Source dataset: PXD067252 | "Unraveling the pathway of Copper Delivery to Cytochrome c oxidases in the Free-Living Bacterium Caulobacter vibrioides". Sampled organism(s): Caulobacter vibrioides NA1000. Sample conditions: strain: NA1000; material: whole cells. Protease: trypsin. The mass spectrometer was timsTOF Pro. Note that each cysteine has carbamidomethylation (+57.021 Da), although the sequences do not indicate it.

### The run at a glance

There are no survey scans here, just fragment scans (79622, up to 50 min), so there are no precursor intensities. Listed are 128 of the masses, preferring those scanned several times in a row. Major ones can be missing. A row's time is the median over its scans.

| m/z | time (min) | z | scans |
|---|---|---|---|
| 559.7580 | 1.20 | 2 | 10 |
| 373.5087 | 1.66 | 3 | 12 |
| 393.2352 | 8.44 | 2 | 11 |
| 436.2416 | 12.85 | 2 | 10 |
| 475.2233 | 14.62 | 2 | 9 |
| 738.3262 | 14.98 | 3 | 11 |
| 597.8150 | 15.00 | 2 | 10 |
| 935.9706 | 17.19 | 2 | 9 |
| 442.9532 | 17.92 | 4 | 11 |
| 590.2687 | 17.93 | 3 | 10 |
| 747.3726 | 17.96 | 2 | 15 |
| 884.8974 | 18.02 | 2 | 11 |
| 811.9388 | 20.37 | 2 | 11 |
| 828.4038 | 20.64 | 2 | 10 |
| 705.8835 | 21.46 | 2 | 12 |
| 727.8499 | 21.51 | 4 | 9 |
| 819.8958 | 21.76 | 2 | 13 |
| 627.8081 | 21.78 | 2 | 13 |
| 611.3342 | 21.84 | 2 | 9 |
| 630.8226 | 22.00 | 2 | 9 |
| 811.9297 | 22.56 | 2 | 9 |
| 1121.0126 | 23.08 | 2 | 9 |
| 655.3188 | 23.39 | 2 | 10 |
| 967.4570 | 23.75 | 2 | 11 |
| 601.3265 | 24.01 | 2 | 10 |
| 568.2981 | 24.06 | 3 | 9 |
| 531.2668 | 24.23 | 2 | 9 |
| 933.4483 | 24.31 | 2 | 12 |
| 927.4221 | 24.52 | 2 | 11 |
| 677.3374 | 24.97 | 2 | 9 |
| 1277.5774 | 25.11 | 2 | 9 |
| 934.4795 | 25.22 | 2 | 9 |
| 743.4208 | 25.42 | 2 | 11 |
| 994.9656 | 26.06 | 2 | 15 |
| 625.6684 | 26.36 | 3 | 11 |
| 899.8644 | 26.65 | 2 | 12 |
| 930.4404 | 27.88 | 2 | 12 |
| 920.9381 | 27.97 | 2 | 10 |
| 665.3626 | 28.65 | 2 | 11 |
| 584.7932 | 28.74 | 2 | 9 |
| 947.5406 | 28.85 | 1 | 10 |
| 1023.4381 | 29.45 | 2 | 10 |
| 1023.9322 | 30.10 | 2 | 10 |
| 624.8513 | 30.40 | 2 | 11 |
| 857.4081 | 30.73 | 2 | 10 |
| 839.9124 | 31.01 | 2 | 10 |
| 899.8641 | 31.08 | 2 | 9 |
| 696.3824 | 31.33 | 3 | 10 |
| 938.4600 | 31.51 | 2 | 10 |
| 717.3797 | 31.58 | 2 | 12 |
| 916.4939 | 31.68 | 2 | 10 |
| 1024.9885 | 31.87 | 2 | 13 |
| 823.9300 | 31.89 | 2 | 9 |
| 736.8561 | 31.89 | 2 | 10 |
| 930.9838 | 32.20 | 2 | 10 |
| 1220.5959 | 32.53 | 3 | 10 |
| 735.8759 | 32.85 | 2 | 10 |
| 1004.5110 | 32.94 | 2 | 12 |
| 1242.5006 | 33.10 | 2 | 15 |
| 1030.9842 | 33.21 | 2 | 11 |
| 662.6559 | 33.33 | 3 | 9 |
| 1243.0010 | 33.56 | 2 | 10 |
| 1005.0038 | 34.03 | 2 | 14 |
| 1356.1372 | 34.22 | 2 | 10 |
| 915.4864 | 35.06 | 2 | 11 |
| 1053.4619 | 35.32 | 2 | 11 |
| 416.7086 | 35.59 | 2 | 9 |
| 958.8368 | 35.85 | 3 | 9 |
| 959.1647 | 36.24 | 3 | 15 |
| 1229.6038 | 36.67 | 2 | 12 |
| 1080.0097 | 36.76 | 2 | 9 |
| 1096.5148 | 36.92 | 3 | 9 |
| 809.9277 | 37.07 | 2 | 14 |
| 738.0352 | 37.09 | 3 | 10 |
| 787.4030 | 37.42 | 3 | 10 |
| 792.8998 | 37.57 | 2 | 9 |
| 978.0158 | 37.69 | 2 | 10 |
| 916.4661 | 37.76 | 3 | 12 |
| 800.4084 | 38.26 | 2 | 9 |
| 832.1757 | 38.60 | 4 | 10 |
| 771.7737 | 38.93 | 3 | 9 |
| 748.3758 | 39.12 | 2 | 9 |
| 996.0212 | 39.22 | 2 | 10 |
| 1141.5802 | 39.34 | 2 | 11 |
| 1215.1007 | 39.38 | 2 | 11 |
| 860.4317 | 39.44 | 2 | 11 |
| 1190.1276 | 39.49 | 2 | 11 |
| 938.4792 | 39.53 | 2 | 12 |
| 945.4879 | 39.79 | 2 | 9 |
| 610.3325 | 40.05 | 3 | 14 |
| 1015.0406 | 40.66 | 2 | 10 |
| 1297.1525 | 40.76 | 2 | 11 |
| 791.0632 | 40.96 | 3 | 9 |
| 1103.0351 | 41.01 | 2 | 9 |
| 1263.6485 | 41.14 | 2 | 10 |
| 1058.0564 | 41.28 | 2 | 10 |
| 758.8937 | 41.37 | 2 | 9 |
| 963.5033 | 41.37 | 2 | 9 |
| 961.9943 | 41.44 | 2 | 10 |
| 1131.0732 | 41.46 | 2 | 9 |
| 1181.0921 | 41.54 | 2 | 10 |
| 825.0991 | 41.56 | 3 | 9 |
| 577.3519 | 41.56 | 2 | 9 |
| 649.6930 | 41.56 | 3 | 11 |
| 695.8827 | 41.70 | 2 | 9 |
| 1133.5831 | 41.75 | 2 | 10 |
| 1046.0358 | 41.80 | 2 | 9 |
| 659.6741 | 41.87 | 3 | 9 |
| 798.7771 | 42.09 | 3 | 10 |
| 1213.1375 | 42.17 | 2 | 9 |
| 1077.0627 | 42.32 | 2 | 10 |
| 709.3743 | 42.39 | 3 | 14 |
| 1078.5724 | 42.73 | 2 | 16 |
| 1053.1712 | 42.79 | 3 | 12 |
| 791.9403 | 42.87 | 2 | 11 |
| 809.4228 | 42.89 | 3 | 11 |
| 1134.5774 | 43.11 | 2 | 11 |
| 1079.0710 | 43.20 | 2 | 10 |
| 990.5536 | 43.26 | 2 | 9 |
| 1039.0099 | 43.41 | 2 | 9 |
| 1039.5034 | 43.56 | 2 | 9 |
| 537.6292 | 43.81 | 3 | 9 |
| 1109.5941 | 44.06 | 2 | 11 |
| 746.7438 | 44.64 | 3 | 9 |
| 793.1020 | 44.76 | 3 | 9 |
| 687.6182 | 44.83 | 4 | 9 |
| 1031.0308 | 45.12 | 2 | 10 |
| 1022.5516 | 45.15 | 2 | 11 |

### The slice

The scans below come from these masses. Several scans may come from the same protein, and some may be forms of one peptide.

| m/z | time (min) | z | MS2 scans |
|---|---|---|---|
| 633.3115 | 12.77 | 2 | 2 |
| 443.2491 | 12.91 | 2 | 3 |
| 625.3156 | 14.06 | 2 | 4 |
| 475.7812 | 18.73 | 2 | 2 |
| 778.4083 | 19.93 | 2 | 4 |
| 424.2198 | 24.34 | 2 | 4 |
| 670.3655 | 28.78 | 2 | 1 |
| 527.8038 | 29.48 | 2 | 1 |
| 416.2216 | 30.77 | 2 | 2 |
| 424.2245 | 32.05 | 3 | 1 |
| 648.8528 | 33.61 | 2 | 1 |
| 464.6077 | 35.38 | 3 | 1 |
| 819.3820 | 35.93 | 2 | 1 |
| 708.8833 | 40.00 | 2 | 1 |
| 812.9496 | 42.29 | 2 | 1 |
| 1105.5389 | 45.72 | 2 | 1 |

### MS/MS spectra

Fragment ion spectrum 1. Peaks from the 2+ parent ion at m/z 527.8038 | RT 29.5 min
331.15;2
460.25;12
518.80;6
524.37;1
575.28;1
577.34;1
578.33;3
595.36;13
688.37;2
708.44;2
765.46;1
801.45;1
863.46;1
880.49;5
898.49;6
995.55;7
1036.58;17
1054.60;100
Sequences that fit: {"RPILDLGDR": 0.99}
Fragment matches:
m/z 1054.60: precursor
m/z 595.36: b5
m/z 460.25: y4
m/z 518.80: precursor-H2O^2
m/z 898.49: y8
m/z 880.49: b8
m/z 578.33: b5-NH3
m/z 708.44: b6
m/z 688.37: y6
m/z 575.28: y5
m/z 863.46: b8-NH3
m/z 577.34: b5-H2O
m/z 765.46: b7
m/z 801.45: y7

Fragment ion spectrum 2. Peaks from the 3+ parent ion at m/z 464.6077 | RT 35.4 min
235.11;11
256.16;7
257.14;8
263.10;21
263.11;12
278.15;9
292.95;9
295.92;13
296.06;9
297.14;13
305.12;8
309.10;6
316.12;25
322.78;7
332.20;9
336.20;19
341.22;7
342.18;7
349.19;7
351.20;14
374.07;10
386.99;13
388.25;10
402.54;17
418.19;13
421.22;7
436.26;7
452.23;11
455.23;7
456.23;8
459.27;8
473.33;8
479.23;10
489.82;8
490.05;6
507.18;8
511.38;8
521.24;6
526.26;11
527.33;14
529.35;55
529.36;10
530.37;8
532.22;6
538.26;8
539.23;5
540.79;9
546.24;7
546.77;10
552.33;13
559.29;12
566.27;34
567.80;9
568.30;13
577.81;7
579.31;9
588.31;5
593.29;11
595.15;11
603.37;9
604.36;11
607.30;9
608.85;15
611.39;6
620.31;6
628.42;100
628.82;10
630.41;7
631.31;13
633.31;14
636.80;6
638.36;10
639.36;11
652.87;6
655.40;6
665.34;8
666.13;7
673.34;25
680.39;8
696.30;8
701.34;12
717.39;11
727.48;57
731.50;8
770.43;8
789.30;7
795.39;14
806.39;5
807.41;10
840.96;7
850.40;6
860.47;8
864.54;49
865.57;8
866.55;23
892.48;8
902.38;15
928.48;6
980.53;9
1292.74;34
Sequences that fit: {"VSNNLHVVGALLR": 0.90}
Fragment matches:
m/z 628.42: y6
m/z 727.48: y7
m/z 529.35: y5
m/z 864.54: y8
m/z 1292.74: y12
m/z 638.36: y12-NH3^2
m/z 665.34: b6
m/z 341.22: VGAL internal
m/z 342.18: NNL internal
m/z 611.39: y6-NH3

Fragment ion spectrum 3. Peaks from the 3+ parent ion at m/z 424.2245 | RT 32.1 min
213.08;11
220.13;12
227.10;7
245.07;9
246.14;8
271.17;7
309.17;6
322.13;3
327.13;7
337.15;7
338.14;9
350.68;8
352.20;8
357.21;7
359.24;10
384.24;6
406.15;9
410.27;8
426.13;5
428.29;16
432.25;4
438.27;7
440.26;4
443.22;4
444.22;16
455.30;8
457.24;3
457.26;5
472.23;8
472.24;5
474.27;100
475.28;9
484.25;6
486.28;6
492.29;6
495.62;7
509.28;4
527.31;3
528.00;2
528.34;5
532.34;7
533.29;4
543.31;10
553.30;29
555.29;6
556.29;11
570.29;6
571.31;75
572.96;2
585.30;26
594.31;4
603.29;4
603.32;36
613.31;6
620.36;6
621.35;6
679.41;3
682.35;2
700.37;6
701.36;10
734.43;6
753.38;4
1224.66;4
Sequences that fit: {"KLDVDPEDALR": 0.99}
Fragment matches:
m/z 474.27: y4
m/z 571.31: b5
m/z 603.32: y5
m/z 553.30: b5-H2O
m/z 585.30: y5-H2O
m/z 220.13: b4-NH3^2
m/z 359.24: y3
m/z 350.68: y6^2
m/z 357.21: b3
m/z 438.27: b4-H2O
m/z 700.37: y6
m/z 443.22: LDVD internal
m/z 457.24: y4-NH3
m/z 682.35: y6-H2O

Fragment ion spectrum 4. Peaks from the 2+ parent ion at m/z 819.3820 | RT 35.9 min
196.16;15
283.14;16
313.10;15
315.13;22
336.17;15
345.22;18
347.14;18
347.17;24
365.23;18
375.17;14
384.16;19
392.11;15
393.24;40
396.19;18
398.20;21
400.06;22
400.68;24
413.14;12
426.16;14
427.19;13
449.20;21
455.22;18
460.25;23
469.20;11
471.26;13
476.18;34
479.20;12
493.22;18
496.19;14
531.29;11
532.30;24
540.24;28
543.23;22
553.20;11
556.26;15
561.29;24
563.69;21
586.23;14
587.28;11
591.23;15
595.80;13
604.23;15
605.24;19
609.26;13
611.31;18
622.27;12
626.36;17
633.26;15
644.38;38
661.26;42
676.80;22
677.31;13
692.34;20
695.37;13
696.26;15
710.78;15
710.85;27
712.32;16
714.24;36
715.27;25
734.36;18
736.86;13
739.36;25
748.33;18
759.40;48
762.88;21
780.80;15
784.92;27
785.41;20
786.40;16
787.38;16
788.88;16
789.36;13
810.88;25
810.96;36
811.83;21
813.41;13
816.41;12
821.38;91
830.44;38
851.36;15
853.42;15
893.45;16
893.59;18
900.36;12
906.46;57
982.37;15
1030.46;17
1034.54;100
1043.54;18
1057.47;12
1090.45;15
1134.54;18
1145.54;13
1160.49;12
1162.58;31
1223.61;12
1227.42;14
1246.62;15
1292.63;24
Sequences that fit: {"M[Oxidation]AQEQGAFDIADVAR": 0.99}
Fragment matches:
m/z 1034.54: y10
m/z 906.46: y8
m/z 759.40: y7
m/z 661.26: b6
m/z 644.38: y6
m/z 476.18: b4
m/z 1162.58: y11
m/z 540.24: b5-CH4SO
m/z 715.27: b7-NH3
m/z 810.88: precursor-NH3^2
m/z 460.25: y4
m/z 345.22: y3
m/z 347.14: b3
m/z 626.36: y6-H2O
m/z 283.14: b3-CH4SO
m/z 787.38: precursor-CH4SO^2
m/z 633.26: a6
m/z 604.23: b5
m/z 1090.45: b10-NH3
m/z 586.23: b5-H2O
m/z 1145.54: y11-NH3
m/z 736.86: y14-H2O^2
m/z 1160.49: b11-H2O
m/z 531.29: y5

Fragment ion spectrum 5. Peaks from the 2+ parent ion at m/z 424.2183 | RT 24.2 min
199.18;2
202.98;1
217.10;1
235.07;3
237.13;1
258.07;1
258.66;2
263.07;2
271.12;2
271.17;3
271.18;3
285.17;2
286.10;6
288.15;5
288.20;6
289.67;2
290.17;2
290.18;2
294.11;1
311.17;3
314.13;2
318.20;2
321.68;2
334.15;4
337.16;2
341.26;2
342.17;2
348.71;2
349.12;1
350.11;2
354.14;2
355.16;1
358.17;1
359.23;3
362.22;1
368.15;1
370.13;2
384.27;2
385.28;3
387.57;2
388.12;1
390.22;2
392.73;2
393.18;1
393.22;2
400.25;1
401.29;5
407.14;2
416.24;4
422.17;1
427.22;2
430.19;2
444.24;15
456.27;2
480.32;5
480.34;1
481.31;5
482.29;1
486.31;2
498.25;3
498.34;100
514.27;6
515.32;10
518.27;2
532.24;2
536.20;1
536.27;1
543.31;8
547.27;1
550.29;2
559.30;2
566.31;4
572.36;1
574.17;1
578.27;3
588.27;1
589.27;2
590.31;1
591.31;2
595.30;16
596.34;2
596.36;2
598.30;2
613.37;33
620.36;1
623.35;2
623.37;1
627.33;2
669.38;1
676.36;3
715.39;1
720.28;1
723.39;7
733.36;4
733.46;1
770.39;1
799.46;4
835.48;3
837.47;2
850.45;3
Sequences that fit: {"SM[Oxidation]DPLLR": 0.90}
Fragment matches:
m/z 498.34: y4
m/z 613.37: y5
m/z 288.20: y2
m/z 481.31: y4-NH3
m/z 401.29: y3
m/z 235.07: b2
m/z 271.18: y2-NH3
m/z 263.07: M[Oxidation]D internal
m/z 596.34: y5-NH3
m/z 384.27: y3-NH3
m/z 350.11: b3

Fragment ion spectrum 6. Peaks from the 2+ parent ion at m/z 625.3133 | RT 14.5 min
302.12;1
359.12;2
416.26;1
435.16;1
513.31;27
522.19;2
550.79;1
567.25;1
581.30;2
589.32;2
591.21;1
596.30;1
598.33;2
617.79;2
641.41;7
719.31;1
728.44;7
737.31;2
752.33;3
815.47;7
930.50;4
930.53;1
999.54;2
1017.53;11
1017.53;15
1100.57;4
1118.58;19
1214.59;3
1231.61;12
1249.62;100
Sequences that fit: {"MTSDSSKPLAGR": 0.99}
Fragment matches:
m/z 1249.62: precursor
m/z 513.31: y5
m/z 1118.58: y11
m/z 1017.53: y10
m/z 728.44: y7
m/z 815.47: y8
m/z 641.41: y6
m/z 930.50: y9
m/z 1100.57: y11-H2O
m/z 522.19: b5
m/z 737.31: b7
m/z 435.16: b4
m/z 416.26: y4
m/z 550.79: y11-H2O^2
m/z 302.12: b3-H2O
m/z 719.31: b7-H2O
m/z 591.21: b6-H2O

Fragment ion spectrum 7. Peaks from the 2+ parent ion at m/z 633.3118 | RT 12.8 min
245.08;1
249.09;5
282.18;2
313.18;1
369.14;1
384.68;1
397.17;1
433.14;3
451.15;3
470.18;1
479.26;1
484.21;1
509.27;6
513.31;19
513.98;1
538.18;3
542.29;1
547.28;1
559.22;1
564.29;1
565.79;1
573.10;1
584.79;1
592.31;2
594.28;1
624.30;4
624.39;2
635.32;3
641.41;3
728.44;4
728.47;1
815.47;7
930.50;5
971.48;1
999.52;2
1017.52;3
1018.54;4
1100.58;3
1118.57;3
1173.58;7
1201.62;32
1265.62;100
Relative to scan 6, the neutral mass is about 16.00 Da heavier. Recurring here: that scan's y5, y6, y7, y8, y9, y10 and y11. Shifted by that mass: scan 6's b4 to 451.15, b5 to 538.18.
Sequences that fit: {"M[Oxidation]TSDSSKPLAGR": 0.99}
Fragment matches:
m/z 1265.62: precursor
m/z 513.31: y5
m/z 815.47: y8
m/z 509.27: y10^2
m/z 249.09: b2
m/z 930.50: y9
m/z 624.30: precursor-H2O^2
m/z 728.44: y7
m/z 1100.58: y11-H2O
m/z 1017.52: y10
m/z 1118.57: y11
m/z 451.15: b4
m/z 641.41: y6
m/z 538.18: b5
m/z 433.14: b4-H2O
m/z 624.39: y6-NH3
m/z 999.52: y10-H2O
m/z 282.18: PLA internal

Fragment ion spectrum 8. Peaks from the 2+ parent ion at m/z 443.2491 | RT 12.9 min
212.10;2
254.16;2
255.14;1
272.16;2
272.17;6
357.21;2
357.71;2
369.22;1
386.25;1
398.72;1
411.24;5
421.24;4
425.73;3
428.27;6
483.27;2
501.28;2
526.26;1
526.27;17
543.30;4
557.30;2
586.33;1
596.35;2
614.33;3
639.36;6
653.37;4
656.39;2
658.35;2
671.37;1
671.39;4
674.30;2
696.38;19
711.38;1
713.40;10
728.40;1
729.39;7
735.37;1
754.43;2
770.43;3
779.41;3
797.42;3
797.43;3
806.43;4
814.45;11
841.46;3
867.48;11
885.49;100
Sequences that fit: {"ATGIDRPR": 0.99}
Fragment matches:
m/z 885.49: precursor
m/z 696.38: y6-NH3
m/z 526.27: y4-NH3
m/z 814.45: y7
m/z 713.40: y6
m/z 639.36: y5-NH3
m/z 272.17: y2
m/z 428.27: y3
m/z 411.24: y3-NH3
m/z 543.30: y4
m/z 797.43: y7-NH3
m/z 614.33: b6
m/z 254.16: y2-H2O
m/z 656.39: y5
m/z 212.10: b3-H2O
m/z 357.21: y6^2
m/z 272.16: y4^2
m/z 255.14: y2-NH3
m/z 711.38: b7
m/z 586.33: a6
m/z 398.72: y7-H2O^2

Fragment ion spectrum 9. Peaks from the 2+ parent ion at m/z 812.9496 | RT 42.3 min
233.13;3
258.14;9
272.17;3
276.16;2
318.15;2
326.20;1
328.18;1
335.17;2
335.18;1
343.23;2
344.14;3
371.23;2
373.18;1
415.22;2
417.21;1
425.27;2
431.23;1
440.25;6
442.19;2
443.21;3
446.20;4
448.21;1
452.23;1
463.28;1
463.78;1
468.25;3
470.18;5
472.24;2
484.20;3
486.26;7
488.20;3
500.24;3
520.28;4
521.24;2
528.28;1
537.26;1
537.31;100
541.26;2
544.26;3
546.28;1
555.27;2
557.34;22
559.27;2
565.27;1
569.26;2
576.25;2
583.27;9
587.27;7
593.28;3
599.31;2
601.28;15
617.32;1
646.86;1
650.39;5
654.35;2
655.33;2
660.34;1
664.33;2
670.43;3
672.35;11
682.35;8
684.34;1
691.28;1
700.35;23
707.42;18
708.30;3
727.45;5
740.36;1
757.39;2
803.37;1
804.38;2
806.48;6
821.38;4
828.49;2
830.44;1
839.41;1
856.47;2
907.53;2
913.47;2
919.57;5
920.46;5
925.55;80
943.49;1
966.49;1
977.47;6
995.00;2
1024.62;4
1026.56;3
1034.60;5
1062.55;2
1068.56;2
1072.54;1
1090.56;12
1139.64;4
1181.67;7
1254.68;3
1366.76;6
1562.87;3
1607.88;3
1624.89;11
Sequences that fit: {"TGVLDDVPTGLPALTR": 0.99}
Fragment matches:
m/z 925.55: y9
m/z 700.35: b7
m/z 557.34: y5
m/z 601.28: b6
m/z 1624.89: precursor
m/z 672.35: a7
m/z 258.14: b3
m/z 583.27: b6-H2O
m/z 682.35: b7-H2O
m/z 486.26: b5
m/z 727.45: y7
m/z 1024.62: y10
m/z 1139.64: y11
m/z 468.25: b5-H2O
m/z 1254.68: y12
m/z 670.43: y6
m/z 344.14: LDD internal
m/z 907.53: y9-H2O
m/z 371.23: b4
m/z 828.49: y8
m/z 1068.56: b11
m/z 343.23: a4
m/z 276.16: y2
m/z 463.78: y9^2+i
m/z 328.18: VLD internal
m/z 463.28: y9^2
Further peaks fit a co-eluting peptide: M[Oxidation]LGQFDLVGIPPAPR [z=2] - y2 272.17, b3 318.15, b4 446.20, y5 537.31, b5 593.28, y6 650.39, y7 707.42, b6 708.30, y8 806.48, b7 821.38, y9 919.57, b8 920.46, b9 977.47, y10 1034.60, b10 1090.56, y11 1181.67

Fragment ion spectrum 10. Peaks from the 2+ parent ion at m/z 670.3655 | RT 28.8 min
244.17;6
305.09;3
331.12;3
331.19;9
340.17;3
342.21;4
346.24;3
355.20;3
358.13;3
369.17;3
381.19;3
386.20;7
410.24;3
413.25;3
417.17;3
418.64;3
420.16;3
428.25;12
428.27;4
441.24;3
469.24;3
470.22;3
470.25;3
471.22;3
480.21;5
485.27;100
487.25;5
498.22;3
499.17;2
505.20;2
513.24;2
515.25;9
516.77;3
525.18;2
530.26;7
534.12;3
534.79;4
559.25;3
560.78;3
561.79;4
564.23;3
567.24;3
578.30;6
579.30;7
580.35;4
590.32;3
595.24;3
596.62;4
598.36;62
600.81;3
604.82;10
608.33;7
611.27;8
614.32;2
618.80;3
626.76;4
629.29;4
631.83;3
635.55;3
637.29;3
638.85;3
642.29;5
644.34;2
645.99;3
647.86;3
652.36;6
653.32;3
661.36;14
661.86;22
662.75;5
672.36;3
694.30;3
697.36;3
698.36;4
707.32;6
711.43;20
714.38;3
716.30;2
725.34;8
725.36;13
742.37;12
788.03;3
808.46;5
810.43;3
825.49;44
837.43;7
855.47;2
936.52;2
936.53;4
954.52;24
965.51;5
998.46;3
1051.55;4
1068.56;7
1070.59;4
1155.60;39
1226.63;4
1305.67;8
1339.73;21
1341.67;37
Sequences that fit: {"LASNENLLGPSPK": 0.99}
Fragment matches:
m/z 485.27: y5
m/z 598.36: y6
m/z 825.49: y8
m/z 1155.60: y11
m/z 954.52: y9
m/z 661.86: precursor-NH3^2
m/z 1339.73: precursor
m/z 711.43: y7
m/z 661.36: precursor-H2O^2
m/z 428.25: y4
m/z 742.37: b7
m/z 604.82: y12-H2O^2
m/z 331.19: y3
m/z 515.25: b5
m/z 611.27: b6-H2O
m/z 725.34: b7-NH3
m/z 1068.56: y10
m/z 837.43: b8-H2O
m/z 386.20: b4
m/z 244.17: y2
m/z 578.30: y11^2
m/z 487.25: a5
m/z 808.46: y8-NH3
m/z 629.29: b6
m/z 534.79: y10^2
m/z 1051.55: y10-NH3
m/z 580.35: y6-H2O
m/z 1226.63: y12
m/z 498.22: b5-NH3
m/z 413.25: y8^2
m/z 369.17: b4-NH3
m/z 355.20: LGPS internal
m/z 358.13: NEN internal
m/z 471.22: NENL internal
m/z 410.24: y4-H2O
m/z 331.12: SNE internal
m/z 714.38: a7
m/z 936.52: y9-H2O
m/z 855.47: b8

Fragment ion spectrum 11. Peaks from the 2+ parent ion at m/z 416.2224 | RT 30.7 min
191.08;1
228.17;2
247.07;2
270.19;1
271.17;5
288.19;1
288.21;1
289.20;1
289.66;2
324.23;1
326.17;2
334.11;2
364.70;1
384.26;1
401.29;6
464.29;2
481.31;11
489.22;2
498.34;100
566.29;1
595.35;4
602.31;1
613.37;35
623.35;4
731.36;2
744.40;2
Compared with scan 5, this peptide measures about 15.99 Da lighter. The peaks in common include that scan's y3, y4 and y5. Shifted by that mass: that scan's b3 to 334.11.
Sequences that fit: {"SMDPLLR": 0.98}
Fragment matches:
m/z 498.34: y4
m/z 613.37: y5
m/z 481.31: y4-NH3
m/z 401.29: y3
m/z 271.17: y2-NH3
m/z 326.17: DPL internal
m/z 744.40: y6
m/z 334.11: b3
m/z 324.23: PLL internal
m/z 384.26: y3-NH3

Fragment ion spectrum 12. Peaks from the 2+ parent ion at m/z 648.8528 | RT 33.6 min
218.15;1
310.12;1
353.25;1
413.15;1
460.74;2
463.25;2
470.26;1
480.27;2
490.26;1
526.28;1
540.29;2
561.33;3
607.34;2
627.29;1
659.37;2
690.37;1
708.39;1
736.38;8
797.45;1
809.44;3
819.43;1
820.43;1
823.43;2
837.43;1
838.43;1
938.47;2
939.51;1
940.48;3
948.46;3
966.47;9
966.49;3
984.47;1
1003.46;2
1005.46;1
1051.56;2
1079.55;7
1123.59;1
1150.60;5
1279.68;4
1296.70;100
Sequences that fit: {"RFGFVETELAK": 0.99}
Fragment matches:
m/z 1296.70: precursor
m/z 966.47: b8
m/z 736.38: b6
m/z 1079.55: b9
m/z 1150.60: b10
m/z 561.33: y5
m/z 948.46: b8-H2O
m/z 809.44: a7
m/z 607.34: b5
m/z 540.29: b9^2
m/z 1051.56: a9
m/z 690.37: y6
m/z 838.43: b7+i
m/z 837.43: b7
m/z 218.15: y2
m/z 490.26: b4-H2O
m/z 819.43: b7-H2O
m/z 820.43: b7-H2O+i

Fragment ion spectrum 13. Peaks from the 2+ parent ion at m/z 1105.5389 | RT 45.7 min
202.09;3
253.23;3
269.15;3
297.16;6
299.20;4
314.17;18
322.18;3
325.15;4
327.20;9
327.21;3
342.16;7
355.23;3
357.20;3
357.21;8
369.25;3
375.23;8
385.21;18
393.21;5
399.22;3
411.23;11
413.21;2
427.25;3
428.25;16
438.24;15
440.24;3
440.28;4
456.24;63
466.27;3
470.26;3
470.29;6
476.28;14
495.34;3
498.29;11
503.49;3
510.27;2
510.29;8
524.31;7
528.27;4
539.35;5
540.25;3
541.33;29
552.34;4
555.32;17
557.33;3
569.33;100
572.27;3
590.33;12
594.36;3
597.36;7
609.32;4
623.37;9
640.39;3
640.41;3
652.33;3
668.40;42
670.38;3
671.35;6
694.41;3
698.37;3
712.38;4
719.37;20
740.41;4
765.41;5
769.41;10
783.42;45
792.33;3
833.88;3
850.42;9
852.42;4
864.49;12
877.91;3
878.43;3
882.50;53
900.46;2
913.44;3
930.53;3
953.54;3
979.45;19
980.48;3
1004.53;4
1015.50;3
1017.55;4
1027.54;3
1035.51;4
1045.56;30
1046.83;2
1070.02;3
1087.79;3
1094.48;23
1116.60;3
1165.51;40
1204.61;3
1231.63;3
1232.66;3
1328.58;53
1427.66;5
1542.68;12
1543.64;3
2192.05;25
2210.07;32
Sequences that fit: {"AALEALVDVYADEMENTTVR": 0.70, "AALEAIVDVYADEMENTTVR": 0.30}
Leucine and isoleucine cannot be told apart here.
Fragment matches (top candidate):
m/z 569.33: b6
m/z 456.24: b5
m/z 1328.58: y11
m/z 882.50: b9
m/z 783.42: b8
m/z 668.40: b7
m/z 1165.51: y10
m/z 2210.07: precursor
m/z 1045.56: b10
m/z 541.33: a6
m/z 1094.48: y9
m/z 719.37: y6
m/z 979.45: y8
m/z 385.21: b4
m/z 428.25: a5
m/z 438.24: b5-H2O
m/z 476.28: y4
m/z 864.49: b9-H2O
m/z 590.33: y5
m/z 1542.68: y13
m/z 850.42: y7
m/z 375.23: y3
m/z 357.21: a4
m/z 765.41: b8-H2O
m/z 1427.66: y12
m/z 427.25: LEAL internal
m/z 877.91: y15^2
m/z 1070.02: y19^2
m/z 913.44: y16^2
m/z 1231.63: b12
m/z 1027.54: b10-H2O
m/z 1116.60: b11

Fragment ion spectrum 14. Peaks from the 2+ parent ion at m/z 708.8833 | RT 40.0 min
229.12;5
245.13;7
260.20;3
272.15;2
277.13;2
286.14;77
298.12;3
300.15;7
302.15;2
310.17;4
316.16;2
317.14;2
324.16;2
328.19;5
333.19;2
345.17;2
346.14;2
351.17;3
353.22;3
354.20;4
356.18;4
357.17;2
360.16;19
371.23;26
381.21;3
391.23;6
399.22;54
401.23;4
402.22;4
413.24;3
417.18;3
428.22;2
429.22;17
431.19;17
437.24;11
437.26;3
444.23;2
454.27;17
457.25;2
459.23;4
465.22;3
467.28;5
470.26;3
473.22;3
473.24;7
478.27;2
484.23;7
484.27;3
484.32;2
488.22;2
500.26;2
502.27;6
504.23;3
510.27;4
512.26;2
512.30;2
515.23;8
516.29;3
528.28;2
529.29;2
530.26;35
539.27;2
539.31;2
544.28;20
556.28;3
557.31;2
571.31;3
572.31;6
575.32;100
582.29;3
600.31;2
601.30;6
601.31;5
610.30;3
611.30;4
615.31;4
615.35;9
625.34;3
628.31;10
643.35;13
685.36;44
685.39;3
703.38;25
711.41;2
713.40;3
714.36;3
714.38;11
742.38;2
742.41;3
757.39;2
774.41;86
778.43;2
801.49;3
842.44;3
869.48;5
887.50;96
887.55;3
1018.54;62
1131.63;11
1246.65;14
Sequences that fit: {"AVDLMLAQPSMIK": 0.99}
Fragment matches:
m/z 575.32: y5
m/z 887.50: y8
m/z 774.41: y7
m/z 286.14: b3
m/z 1018.54: y9
m/z 399.22: b4
m/z 530.26: b5
m/z 371.23: a4
m/z 703.38: y6
m/z 360.16: DLM internal
m/z 429.22: PSMI internal
m/z 1246.65: y11
m/z 643.35: b6
m/z 1131.63: y10
m/z 714.38: b7
m/z 615.35: a6
m/z 473.24: DLML internal
m/z 245.13: LM internal
m/z 502.27: a5
m/z 391.23: y3
m/z 229.12: DL internal
m/z 869.48: y8-H2O
m/z 459.23: VDLM internal
m/z 615.31: y11-NH3^2
m/z 842.44: b8
m/z 381.21: b4-H2O
m/z 260.20: y2
m/z 625.34: b6-H2O
m/z 557.31: y5-H2O
m/z 512.26: b5-H2O
m/z 757.39: y7-NH3
m/z 478.27: y4
m/z 444.23: MLAQ internal

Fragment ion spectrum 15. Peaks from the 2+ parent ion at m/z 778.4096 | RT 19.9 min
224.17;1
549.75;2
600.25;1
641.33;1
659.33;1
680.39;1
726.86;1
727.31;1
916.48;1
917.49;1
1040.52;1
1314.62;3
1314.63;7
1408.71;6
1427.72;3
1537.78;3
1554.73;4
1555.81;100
Sequences that fit: {"KLPDADRQDLDAAK": 0.60}
Fragment matches:
m/z 1555.81: precursor
m/z 1314.63: y12
m/z 1427.72: y13
m/z 224.17: b2-H2O
m/z 916.48: y8

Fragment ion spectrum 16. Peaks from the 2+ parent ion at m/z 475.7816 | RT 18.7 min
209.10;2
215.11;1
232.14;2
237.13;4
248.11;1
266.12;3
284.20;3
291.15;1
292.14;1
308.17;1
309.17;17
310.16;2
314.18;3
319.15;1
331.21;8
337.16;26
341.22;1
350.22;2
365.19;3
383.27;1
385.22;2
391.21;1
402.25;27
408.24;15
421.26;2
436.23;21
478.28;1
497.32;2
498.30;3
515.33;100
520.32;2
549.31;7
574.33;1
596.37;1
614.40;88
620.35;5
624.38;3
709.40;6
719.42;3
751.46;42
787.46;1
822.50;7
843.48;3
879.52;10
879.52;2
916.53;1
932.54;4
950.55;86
Sequences that fit: {"AGAHVIAVGR": 0.99}
Fragment matches:
m/z 515.33: y5
m/z 614.40: y6
m/z 950.55: precursor
m/z 751.46: y7
m/z 402.25: y4
m/z 337.16: b4
m/z 436.23: b5
m/z 309.17: a4
m/z 408.24: a5
m/z 879.52: y9
m/z 331.21: y3
m/z 549.31: b6
m/z 822.50: y8
m/z 620.35: b7
m/z 365.19: GAHV internal
m/z 266.12: GAH internal
m/z 284.20: VIA internal
m/z 314.18: y3-NH3
m/z 498.30: y5-NH3
m/z 719.42: b8
m/z 385.22: y4-NH3
m/z 209.10: AH internal
m/z 421.26: AHVI internal
m/z 350.22: HVI internal
m/z 232.14: y2
m/z 308.17: AHV internal
m/z 215.11: y2-NH3
m/z 319.15: b4-H2O
m/z 383.27: VIAV internal

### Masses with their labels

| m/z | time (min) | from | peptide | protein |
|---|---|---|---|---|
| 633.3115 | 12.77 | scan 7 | M[Oxidation]TSDSSKPLAGR | Short chain dehydrogenase (A0A0H3C836) |
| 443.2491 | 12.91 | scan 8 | ATGIDRPR | Spx/MgsR-related protein (A0A0H3CA40) |
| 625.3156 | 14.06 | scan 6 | MTSDSSKPLAGR | Short chain dehydrogenase (A0A0H3C836) |
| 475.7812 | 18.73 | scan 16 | AGAHVIAVGR | Short chain dehydrogenase (A0A0H3C836) |
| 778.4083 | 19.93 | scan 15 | KLPDADRQDLDAAK (uncertain) | Spx/MgsR-related protein (A0A0H3CA40), if the peptide is right |
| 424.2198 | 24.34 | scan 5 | SM[Oxidation]DPLLR | Short chain dehydrogenase (A0A0H3C836) |
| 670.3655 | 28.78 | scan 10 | LASNENLLGPSPK | hisC2 |
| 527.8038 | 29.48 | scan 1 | RPILDLGDR | Spx/MgsR-related protein (A0A0H3CA40) |
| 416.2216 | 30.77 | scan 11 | SMDPLLR | Short chain dehydrogenase (A0A0H3C836) |
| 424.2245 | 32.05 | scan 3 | KLDVDPEDALR | Nucleoside triphosphate pyrophosphohydrolase (A0A0H3C8A3) |
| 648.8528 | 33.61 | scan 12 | RFGFVETELAK | Nucleoside triphosphate pyrophosphohydrolase (A0A0H3C8A3) |
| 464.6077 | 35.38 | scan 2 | VSNNLHVVGALLR | narX |
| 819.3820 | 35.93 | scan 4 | M[Oxidation]AQEQGAFDIADVAR | Nucleoside triphosphate pyrophosphohydrolase (A0A0H3C8A3) |
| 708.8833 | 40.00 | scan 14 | AVDLMLAQPSMIK | Spx/MgsR-related protein (A0A0H3CA40) |
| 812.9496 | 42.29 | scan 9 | TGVLDDVPTGLPALTR | Nucleoside triphosphate pyrophosphohydrolase (A0A0H3C8A3) |
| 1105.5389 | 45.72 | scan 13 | AALEALVDVYADEMENTTVR (I or L uncertain) | Short chain dehydrogenase (A0A0H3C836) |

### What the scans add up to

- Scans 1, 8 and 14: 3 peptides of Spx/MgsR-related protein (CCNA_01714, A0A0H3CA40). These scans cover residues 35-42 and 79-100 of its 115 residues. Scan 15 may belong here too.
- Scans 3, 4, 9 and 12: 4 peptides of Nucleoside triphosphate pyrophosphohydrolase (CCNA_01821, A0A0H3C8A3). These scans cover residues 86-100, 143-158, 219-229 and 238-248 of its 275 residues.
- Scans 5, 6, 7, 11, 13 and 16: 4 peptides of Short chain dehydrogenase (CCNA_01728, A0A0H3C836). These scans cover residues 1-12, 34-43, 131-137 and 167-186 of its 251 residues.